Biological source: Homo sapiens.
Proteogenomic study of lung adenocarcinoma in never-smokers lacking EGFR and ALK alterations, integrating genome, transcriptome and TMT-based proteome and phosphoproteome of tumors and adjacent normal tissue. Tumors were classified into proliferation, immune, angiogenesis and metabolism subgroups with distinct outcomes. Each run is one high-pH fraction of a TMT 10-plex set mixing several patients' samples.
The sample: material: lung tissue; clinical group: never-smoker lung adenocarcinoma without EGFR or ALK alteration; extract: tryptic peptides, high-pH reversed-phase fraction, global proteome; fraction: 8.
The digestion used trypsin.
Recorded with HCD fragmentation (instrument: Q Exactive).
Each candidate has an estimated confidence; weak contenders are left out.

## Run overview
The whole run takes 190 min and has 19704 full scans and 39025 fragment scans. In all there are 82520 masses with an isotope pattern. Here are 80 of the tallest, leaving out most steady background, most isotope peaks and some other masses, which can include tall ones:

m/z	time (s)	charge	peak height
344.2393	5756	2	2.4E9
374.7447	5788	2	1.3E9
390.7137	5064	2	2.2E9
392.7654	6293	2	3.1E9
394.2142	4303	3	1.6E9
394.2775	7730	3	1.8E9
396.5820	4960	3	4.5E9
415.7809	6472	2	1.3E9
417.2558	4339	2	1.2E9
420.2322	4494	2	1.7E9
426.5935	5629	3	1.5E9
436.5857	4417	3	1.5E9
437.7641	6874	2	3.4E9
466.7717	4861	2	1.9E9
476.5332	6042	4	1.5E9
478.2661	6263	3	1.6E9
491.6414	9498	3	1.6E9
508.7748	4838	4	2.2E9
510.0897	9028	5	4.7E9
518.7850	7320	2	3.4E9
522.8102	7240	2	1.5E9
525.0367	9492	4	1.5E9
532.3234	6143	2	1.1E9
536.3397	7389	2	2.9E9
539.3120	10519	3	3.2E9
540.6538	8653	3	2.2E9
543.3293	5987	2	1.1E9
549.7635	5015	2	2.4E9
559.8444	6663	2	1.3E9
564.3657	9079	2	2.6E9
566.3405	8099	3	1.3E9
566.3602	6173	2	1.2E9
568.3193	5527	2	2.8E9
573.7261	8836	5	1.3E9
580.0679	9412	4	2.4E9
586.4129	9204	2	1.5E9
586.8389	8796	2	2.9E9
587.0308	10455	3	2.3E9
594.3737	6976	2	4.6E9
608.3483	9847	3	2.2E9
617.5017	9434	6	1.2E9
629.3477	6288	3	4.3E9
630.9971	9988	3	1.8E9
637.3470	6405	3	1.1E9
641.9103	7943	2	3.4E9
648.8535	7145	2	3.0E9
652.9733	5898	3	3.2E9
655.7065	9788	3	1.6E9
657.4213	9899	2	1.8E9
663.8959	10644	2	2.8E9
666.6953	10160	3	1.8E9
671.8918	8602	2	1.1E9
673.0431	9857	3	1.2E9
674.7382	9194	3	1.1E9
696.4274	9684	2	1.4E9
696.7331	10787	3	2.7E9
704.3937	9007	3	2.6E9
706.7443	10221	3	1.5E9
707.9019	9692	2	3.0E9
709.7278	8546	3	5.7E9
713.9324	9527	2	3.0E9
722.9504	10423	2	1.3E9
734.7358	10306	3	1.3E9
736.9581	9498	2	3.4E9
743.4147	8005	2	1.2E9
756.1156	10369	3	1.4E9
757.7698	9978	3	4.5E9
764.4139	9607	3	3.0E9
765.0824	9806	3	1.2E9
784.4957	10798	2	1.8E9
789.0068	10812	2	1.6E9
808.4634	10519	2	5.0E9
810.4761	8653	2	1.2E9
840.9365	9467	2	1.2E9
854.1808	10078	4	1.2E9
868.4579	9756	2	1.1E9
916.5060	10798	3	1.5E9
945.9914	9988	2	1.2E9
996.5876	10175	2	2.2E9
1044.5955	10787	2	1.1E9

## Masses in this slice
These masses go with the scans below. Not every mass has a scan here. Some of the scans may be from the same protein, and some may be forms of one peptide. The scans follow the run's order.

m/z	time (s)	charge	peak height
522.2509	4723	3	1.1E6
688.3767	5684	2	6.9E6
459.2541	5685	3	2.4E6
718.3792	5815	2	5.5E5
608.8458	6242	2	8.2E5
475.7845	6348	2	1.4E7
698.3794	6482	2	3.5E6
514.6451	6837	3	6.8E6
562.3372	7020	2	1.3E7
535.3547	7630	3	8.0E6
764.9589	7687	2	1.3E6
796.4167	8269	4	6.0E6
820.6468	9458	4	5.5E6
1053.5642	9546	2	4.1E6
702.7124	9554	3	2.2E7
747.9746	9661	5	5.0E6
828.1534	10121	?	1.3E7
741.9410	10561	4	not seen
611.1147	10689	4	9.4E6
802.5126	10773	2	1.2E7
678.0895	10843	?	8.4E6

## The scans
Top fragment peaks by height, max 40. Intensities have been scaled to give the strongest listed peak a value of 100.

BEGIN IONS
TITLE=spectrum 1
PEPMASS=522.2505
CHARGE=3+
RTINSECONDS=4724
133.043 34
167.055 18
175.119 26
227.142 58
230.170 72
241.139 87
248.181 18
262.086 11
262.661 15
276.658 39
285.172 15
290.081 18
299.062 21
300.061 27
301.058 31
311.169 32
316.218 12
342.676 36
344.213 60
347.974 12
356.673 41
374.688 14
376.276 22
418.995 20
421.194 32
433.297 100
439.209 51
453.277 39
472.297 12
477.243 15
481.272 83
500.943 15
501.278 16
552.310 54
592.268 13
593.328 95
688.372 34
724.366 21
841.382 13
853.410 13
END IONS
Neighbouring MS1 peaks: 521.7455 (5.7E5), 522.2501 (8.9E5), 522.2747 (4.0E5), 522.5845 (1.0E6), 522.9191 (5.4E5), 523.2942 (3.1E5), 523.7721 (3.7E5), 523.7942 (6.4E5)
Peak annotations: y_1 376.276 | y_2 433.297 | y_3 593.328 | y_4 724.366 | y_5 853.410 | b_1 344.213 | b_2 481.272 | b_2(2+) 241.139 | b_3 552.310 | b_3(2+) 276.658 | b_4(2+) 356.673 | b_5 841.382 | b_5(2+) 421.194 | a_1 316.218 | a_2 453.277 | internal C(+57.02)E-28 262.086 | internal C(+57.02)E 290.081 | imm(C(cam)) 133.043 | tag ion 230.170
Rank 1: (+229.16)-NHAC(+57.02)EMC(+57.02)GK(+229.16), 99%

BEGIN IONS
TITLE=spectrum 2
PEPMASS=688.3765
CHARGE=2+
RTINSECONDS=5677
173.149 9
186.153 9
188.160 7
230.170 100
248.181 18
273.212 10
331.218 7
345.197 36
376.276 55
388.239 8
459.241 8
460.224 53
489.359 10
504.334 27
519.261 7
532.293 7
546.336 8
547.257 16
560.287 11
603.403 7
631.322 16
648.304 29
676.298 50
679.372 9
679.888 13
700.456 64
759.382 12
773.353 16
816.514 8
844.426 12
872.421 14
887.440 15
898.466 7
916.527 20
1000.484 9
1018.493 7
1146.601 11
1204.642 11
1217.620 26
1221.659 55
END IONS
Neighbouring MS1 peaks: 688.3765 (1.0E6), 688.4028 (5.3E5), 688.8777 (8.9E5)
Peak annotations: y_1 376.276 | y_2 504.334 | y_3 603.403 | y_4 700.456 | y_6 916.527 | b_1 345.197 | b_2 460.224 | b_3 547.257 | b_4 676.298 | b_5 773.353 | b_6 872.421 | b_7 1000.484 | a_3 519.261 | a_4 648.304 | a_6 844.426 | prec-18(2+) 679.372 | tag ion 230.170
Rank 1: (+229.16)-DDSEPVQK(+229.16), 99%

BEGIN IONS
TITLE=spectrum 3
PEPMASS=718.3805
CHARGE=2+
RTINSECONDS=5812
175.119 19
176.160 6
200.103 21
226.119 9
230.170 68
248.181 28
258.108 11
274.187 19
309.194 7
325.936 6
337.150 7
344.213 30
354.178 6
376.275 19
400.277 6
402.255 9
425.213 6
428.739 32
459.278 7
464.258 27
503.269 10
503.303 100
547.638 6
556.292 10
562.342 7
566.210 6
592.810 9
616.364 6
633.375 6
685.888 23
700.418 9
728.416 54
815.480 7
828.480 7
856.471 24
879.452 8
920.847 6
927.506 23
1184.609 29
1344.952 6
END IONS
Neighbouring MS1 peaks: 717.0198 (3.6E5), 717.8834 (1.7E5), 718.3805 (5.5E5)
Peak annotations: no ion series assigned
Rank 1: not identified

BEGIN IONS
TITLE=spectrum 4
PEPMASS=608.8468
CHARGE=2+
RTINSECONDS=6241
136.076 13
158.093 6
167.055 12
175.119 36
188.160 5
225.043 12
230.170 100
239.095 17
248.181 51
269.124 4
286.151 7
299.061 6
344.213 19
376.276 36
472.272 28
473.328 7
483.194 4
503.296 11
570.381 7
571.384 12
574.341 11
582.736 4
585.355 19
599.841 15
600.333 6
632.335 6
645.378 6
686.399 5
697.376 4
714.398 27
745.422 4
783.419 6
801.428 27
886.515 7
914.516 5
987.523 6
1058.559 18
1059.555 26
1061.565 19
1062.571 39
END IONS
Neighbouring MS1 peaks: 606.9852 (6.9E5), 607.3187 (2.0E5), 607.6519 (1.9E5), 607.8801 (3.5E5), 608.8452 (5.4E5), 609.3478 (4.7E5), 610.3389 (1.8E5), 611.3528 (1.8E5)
Peak annotations: y_1 175.119 | y_4 503.296 | y_5 632.335 | y_6 745.422 | b_1 344.213 | b_2 472.272 | b_3 585.355 | b_4 714.398 | b_5 801.428 | b_6 914.516 | y_1-17 158.093 | y_2-17 286.151 | b_4-17 697.376 | b_5-18 783.419 | a_4 686.399 | a_6 886.515 | prec-18(2+) 599.841 | prec-17(2+) 600.333 | tag ion 230.170
Rank 1: (+229.16)-NQLESLQR, 99%

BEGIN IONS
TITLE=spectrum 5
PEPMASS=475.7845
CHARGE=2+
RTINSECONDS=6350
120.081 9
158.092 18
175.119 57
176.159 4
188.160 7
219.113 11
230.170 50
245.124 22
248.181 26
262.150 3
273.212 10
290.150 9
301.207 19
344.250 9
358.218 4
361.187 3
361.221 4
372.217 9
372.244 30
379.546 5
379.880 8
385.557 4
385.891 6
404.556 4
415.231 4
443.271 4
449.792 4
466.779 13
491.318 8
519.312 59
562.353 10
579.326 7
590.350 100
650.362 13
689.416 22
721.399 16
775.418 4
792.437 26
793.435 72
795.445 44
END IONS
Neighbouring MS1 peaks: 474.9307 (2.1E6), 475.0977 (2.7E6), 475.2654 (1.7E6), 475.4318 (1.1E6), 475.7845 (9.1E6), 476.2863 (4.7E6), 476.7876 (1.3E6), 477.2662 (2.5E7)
Peak annotations: y_1 175.119 | y_2 262.150 | y_3 361.221 | y_5 579.326 | y_6 650.362 | b_1 301.207 | b_2 372.244 | b_3 519.312 | b_4 590.350 | b_5 689.416 | y_1-17 158.092 | y_2-17 245.124 | y_4-17 415.231 | a_1 273.212 | a_2 344.250 | a_3 491.318 | a_4 562.353 | prec-18(2+) 466.779 | internal AF 219.113 | internal AFA 290.150 | imm(F) 120.081 | tag ion 230.170
Rank 1: (+229.16)-AAFAVSR, 99%

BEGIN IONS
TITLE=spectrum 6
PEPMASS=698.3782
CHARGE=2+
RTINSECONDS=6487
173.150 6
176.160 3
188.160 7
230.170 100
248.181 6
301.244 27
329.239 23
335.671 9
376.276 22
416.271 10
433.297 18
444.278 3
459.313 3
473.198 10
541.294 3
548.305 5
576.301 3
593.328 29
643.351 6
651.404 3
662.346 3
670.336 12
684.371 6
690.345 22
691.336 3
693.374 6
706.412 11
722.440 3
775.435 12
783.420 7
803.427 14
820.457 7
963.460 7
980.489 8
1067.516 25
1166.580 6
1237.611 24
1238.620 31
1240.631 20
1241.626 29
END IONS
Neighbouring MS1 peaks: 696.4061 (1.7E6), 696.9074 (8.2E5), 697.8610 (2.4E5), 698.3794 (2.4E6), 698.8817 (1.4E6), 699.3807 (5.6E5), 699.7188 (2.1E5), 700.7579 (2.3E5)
Peak annotations: y_1 376.276 | y_2 433.297 | y_3 593.328 | y_4 706.412 | y_5 820.457 | y_6 980.489 | y_7 1067.516 | b_1 329.239 | b_2 416.271 | b_3 576.301 | b_4 690.345 | b_5 803.427 | b_6 963.460 | a_1 301.244 | a_3 548.305 | a_4 662.346 | a_5 775.435 | tag ion 230.170
Rank 1: (+229.16)-VSC(+57.02)NIC(+57.02)GK(+229.16), 99%

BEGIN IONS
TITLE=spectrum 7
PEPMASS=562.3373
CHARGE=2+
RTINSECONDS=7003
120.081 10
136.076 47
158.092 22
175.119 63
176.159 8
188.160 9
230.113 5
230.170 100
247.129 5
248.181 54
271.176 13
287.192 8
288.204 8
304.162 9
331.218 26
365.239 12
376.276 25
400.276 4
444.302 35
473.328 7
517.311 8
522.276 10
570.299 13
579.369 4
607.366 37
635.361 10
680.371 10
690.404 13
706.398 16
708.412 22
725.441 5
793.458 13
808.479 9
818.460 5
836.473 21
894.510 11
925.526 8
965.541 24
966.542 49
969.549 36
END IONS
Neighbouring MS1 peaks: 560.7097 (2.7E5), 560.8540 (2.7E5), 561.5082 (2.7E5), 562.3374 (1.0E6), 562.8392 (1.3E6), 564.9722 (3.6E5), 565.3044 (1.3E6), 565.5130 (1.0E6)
Peak annotations: y_1 175.119 | y_2 288.204 | y_4 517.311 | y_5 680.371 | y_6 793.458 | b_1 331.218 | b_2 444.302 | b_3 607.366 | b_4 708.412 | b_5 836.473 | y_1-17 158.092 | y_2-17 271.176 | b_4-18 690.404 | b_5-18 818.460 | a_3 579.369 | a_5 808.479 | internal TQ 230.113 | imm(Y) 136.076 | tag ion 230.170
Rank 1: (+229.16)-TLYTQIR, 99%

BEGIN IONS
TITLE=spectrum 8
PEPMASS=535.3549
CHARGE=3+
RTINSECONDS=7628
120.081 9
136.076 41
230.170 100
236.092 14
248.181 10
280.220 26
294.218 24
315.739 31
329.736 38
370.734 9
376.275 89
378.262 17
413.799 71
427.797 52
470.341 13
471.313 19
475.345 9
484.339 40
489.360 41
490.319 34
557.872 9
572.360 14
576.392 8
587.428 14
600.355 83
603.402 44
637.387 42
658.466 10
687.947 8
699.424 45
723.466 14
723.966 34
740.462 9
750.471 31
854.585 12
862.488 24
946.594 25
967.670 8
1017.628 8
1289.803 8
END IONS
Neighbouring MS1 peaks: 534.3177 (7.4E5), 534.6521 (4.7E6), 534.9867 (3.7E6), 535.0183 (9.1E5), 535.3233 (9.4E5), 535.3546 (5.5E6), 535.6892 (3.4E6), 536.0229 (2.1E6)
Peak annotations: y_1 376.275 | y_2 490.319 | y_3 637.387 | y_4 750.471 | y_6 946.594 | y_7 1017.628 | b_1 587.428 | b_1(2+) 294.218 | b_2 658.466 | b_2(2+) 329.736 | b_3(2+) 378.262 | b_4 854.585 | b_4(2+) 427.797 | b_5 967.670 | b_5(2+) 484.339 | b_6(2+) 557.872 | imm(F) 120.081 | tag ion 230.170
Rank 1: (+229.16)-K(+229.16)APVLFNK(+229.16), 99%
Another precursor seems to contribute: (+229.16)-IGAEVYHNLK(+229.16) (3+, m/z 534.65): b_3 471.313 | y_2 489.360 | b_4 600.355 | y_3 603.402 | b_5 699.424 | y_4 740.462 | b_6 862.488

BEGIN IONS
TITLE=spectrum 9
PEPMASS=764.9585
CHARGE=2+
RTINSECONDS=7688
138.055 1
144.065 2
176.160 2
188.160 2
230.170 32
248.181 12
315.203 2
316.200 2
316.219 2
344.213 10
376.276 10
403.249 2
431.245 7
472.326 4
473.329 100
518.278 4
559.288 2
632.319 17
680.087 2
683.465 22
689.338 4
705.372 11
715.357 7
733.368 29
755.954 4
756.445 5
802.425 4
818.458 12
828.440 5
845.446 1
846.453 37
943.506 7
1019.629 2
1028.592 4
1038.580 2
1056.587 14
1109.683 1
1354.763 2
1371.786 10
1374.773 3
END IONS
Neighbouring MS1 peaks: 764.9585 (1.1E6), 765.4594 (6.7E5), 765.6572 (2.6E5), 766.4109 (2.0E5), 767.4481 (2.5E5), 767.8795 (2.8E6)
Peak annotations: y_1 376.276 | y_2 473.329 | y_4 683.465 | b_1 344.213 | b_2 431.245 | b_3 518.278 | b_4 632.319 | b_5 733.368 | b_6 846.453 | b_7 943.506 | b_8 1056.587 | b_5-18 715.357 | b_6-18 828.440 | b_8-18 1038.580 | a_1 316.219 | a_2 403.249 | a_5 705.372 | a_6 818.458 | a_8 1028.592 | prec-18(2+) 755.954 | prec-17(2+) 756.445 | tag ion 230.170
Rank 1: (+229.16)-NSSNTLPIPK(+229.16), 99%

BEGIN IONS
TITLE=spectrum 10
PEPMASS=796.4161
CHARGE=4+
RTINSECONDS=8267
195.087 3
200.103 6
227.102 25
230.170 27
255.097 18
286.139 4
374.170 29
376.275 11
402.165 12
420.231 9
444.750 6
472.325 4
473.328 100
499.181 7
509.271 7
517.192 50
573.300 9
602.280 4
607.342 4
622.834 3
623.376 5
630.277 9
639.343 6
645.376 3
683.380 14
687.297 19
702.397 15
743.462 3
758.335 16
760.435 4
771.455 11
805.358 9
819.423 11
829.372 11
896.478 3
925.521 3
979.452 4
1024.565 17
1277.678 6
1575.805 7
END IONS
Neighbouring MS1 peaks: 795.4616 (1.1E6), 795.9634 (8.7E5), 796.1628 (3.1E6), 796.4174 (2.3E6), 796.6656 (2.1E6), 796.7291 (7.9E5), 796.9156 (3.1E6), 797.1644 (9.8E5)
Peak annotations: y_1 376.275 | y_2 473.328 | y_4 645.376 | y_5 702.397 | y_6(2+) 420.231 | y_7 896.478 | y_12 1277.678 | y_12(2+) 639.343 | y_15(2+) 925.521 | y_17(2+) 1024.565 | y_17(3+) 683.380 | b_2-64 255.097 | b_3-64 402.165 | b_4-64 517.192 | b_5-64 630.277 | b_6-64 687.297 | b_7-64 758.335 | b_8-64 829.372 | internal GAA 200.103 | internal DLG 286.139 | internal PTSQK(+229.16) 771.455 | tag ion 230.170
Rank 1: (+42.01)-M(+15.99)EFDLGAALEPTSQK(+229.16)PGVGAGHGGDPK(+229.16), 90%

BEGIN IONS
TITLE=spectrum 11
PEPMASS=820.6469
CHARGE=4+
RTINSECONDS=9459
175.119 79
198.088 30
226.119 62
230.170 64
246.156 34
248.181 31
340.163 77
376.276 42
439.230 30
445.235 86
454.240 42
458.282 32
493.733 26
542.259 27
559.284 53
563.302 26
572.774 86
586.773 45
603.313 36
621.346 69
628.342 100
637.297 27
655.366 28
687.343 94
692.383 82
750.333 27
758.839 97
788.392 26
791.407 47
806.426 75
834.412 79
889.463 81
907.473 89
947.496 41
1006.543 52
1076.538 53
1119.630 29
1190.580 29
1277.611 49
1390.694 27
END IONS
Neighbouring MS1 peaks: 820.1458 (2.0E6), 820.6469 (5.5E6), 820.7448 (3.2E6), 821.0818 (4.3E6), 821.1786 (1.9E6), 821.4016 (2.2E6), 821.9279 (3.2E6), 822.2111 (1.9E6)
Peak annotations: y_1 175.119 | y_2 246.156 | y_5 559.284 | y_7 687.343 | y_8 834.412 | y_9 947.496 | y_10 1076.538 | b_4 603.313 | b_6 788.392 | y_5-17 542.259 | internal GAP 226.119 | internal PQN 340.163 | internal PQNV 439.230 | tag ion 230.170
Rank 1: (+229.16)-GC(+57.02)GVGQM(+15.99)DWTQDLAPQNVELFGAPSEAR selected as M+1, 75% or (+229.16)-GC(+57.02)GVGQMDW(+15.99)TQDLAPQNVELFGAPSEAR selected as M+1, 5% or (+229.16)-GC(+57.02)GVGQMDWTQDLAP(+15.99)QNVELFGAPSEAR selected as M+1, 5%
Localization is not certain.

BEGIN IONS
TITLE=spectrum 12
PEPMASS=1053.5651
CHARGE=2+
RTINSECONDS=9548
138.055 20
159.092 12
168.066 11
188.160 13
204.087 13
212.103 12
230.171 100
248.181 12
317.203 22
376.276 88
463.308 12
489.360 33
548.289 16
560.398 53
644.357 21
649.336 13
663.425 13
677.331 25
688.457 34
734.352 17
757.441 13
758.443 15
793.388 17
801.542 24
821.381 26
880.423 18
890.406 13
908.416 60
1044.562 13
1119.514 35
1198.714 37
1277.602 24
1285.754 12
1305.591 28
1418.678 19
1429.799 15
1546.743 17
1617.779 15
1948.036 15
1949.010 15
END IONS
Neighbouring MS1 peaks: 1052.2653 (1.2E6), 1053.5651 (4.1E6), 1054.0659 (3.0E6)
Peak annotations: y_1 376.276 | y_2 489.360 | y_3 560.398 | y_4 688.457 | y_5 801.542 | y_8 1198.714 | y_9 1285.754 | y_11 1429.799 | b_1 317.203 | b_4 548.289 | b_5 677.331 | b_6 734.352 | b_7 821.381 | b_8 908.416 | b_10 1119.514 | b_11 1305.591 | b_12 1418.678 | b_13 1546.743 | b_14 1617.779 | b_8-18 890.406 | a_5 649.336 | a_7 793.388 | a_8 880.423 | a_11 1277.602 | prec-18(2+) 1044.562 | internal PN 212.103 | imm(W) 159.092 | tag ion 230.171
Rank 1: (+229.16)-SSGSEGSSPNWLQALK(+229.16), 99%

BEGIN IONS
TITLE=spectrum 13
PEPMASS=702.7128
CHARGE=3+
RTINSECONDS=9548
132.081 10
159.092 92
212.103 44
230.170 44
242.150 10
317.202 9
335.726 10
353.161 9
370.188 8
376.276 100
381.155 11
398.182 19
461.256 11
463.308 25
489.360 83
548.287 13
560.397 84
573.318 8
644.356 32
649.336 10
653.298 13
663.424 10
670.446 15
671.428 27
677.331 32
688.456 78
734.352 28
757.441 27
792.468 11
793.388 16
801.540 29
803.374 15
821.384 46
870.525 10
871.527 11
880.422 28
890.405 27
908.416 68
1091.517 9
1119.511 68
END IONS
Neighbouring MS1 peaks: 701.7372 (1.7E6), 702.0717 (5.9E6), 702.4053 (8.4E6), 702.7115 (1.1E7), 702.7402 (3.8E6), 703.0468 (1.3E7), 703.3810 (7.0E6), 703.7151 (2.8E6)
The same neutral mass as scan 12, at another charge and at about the same time. The peaks in common include that scan's b_7, b_8, b_10, y_1, y_2, y_3, y_4 and y_5.
Peak annotations: y_1 376.276 | y_2 489.360 | y_3 560.397 | y_4 688.456 | y_5 801.540 | b_1 317.202 | b_3 461.256 | b_4 548.287 | b_5 677.331 | b_6 734.352 | b_7 821.384 | b_8 908.416 | b_10 1119.511 | y_4-18 670.446 | y_4-17 671.428 | b_7-18 803.374 | b_8-18 890.405 | a_5 649.336 | a_7 793.388 | a_8 880.422 | a_10 1091.517 | internal PN 212.103 | internal LQ 242.150 | internal PNW 398.182 | imm(W) 159.092 | tag ion 230.170
Rank 1: (+229.16)-SSGSEGSSPNWLQALK(+229.16), 99%

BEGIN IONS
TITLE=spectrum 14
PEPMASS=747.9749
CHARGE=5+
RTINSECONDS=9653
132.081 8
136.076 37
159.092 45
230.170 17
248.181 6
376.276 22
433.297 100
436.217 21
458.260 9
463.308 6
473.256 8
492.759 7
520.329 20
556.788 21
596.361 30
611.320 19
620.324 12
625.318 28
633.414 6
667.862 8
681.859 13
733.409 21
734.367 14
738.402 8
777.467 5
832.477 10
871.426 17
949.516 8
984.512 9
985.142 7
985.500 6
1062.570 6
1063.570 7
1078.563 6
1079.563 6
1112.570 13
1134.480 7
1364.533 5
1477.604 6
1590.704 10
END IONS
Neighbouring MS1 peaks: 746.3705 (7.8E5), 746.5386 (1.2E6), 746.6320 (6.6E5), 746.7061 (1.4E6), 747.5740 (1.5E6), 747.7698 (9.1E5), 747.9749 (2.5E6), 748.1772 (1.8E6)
Peak annotations: y_1 376.276 | y_2 433.297 | y_3 596.361 | b_2 458.260 | b_4 734.367 | b_5 871.426 | b_5(2+) 436.217 | b_6 984.512 | b_6(2+) 492.759 | b_7 1112.570 | b_7(2+) 556.788 | b_8(2+) 625.318 | b_9(2+) 681.859 | b_10(2+) 738.402 | imm(Y) 136.076 | imm(W) 159.092 | tag ion 230.170
Rank 1: (+229.16)-NNFEHIQHIIIDDAQNFRTEDGDWYGK(+229.16) selected as M+2, 85%

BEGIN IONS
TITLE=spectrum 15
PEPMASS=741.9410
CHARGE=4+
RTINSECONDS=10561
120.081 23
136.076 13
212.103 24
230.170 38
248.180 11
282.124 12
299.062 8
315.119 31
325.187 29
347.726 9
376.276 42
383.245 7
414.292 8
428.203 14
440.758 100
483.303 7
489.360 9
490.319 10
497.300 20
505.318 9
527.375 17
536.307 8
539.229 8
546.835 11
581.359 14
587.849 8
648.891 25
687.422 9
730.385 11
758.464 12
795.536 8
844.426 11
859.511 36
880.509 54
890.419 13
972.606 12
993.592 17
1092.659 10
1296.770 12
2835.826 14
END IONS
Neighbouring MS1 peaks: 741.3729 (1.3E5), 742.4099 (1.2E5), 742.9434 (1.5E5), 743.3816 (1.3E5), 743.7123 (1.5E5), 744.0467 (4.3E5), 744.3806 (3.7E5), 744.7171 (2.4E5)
Peak annotations: y_1 376.276 | y_2 489.360 | b_3 581.359 | b_4(2+) 347.726 | b_5(2+) 383.245 | b_6 880.509 | b_6(2+) 440.758 | b_7 993.592 | b_7(2+) 497.300 | b_8 1092.659 | b_8(2+) 546.835 | y_4-64 687.422 | y_5-64 758.464 | y_6-64 859.511 | y_10-64 1296.770 | internal IPN 325.187 | tag ion 230.170
Rank 1: (+229.16)-HTILADIVISAAGIPNLITADM(+15.99)IK(+229.16), 90%

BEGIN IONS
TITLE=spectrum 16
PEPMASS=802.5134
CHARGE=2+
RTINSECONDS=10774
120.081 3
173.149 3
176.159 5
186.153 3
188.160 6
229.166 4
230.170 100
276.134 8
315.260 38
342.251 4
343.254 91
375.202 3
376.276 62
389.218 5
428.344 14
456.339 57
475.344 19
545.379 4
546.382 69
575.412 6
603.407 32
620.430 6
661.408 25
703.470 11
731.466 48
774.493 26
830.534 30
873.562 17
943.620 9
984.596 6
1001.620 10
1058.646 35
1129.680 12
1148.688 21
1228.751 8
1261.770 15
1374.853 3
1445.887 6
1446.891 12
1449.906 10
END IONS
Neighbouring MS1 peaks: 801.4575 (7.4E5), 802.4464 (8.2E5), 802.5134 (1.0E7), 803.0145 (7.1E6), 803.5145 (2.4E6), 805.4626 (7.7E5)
Peak annotations: y_1 376.276 | y_2 475.344 | y_3 546.382 | y_4 661.408 | y_5 774.493 | y_6 873.562 | y_7 1001.620 | y_8 1148.688 | y_9 1261.770 | b_1 343.254 | b_2 456.339 | b_3 603.407 | b_4 731.466 | b_5 830.534 | b_6 943.620 | b_7 1058.646 | b_8 1129.680 | b_9 1228.751 | y_7-17 984.596 | a_1 315.260 | a_2 428.344 | a_3 575.412 | a_4 703.470 | internal FQ 276.134 | internal FQV 375.202 | internal IFQ 389.218 | imm(F) 120.081 | tag ion 230.170
Rank 1: (+229.16)-LIFQVLDAVK(+229.16), 99%

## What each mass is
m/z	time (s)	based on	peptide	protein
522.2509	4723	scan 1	(+229.16)-NHAC(+57.02)EMC(+57.02)GK(+229.16)	VEZF1 (or a close relative)
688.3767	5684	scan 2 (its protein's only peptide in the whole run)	(+229.16)-DDSEPVQK(+229.16)	G3BP1 (rests on one peptide)
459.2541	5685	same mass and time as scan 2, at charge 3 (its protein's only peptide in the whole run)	(+229.16)-DDSEPVQK(+229.16)	G3BP1 (rests on one peptide)
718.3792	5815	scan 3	unlabelled	-
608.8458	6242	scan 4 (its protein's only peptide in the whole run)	(+229.16)-NQLESLQR	SLC35A4 (rests on one peptide)
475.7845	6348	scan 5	(+229.16)-AAFAVSR	HADHB
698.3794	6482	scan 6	(+229.16)-VSC(+57.02)NIC(+57.02)GK(+229.16)	VEZF1
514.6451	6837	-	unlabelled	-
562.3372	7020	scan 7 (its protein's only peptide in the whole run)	(+229.16)-TLYTQIR	GPS1 (rests on one peptide)
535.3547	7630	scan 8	(+229.16)-K(+229.16)APVLFNK(+229.16)	NNT
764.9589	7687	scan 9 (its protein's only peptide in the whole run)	(+229.16)-NSSNTLPIPK(+229.16)	COL17A1 (rests on one peptide)
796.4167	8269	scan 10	(+42.01)-M(+15.99)EFDLGAALEPTSQK(+229.16)PGVGAGHGGDPK(+229.16)	IMUP
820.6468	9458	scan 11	(+229.16)-GC(+57.02)GVGQM(+15.99)DWTQDLAPQNVELFGAPSEAR selected as M+1 (site uncertain)	TNKS1BP1
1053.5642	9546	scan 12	(+229.16)-SSGSEGSSPNWLQALK(+229.16)	TNKS1BP1
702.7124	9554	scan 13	(+229.16)-SSGSEGSSPNWLQALK(+229.16)	TNKS1BP1
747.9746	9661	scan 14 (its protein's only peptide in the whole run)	(+229.16)-NNFEHIQHIIIDDAQNFRTEDGDWYGK(+229.16) selected as M+2	SLFN5 (rests on one peptide)
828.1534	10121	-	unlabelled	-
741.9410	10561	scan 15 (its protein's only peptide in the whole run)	(+229.16)-HTILADIVISAAGIPNLITADM(+15.99)IK(+229.16)	MTHFD2 (rests on one peptide)
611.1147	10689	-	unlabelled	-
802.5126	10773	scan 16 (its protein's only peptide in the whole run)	(+229.16)-LIFQVLDAVK(+229.16)	CAMK1 (rests on one peptide)
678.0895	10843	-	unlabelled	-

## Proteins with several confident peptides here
- Scans 1 and 6: 2 peptides of Vascular endothelial zinc finger 1 (VEZF1, Q14119). These scans cover residues 173-181 and 287-294 of its 521 residues. 1 of the peptides could also come from a close relative.
- Scans 11, 12 and 13: 2 peptides of 182 kDa tankyrase-1-binding protein (TNKS1BP1, Q9C0C2). These scans cover residues 1336-1363 and 1708-1723 of its 1729 residues.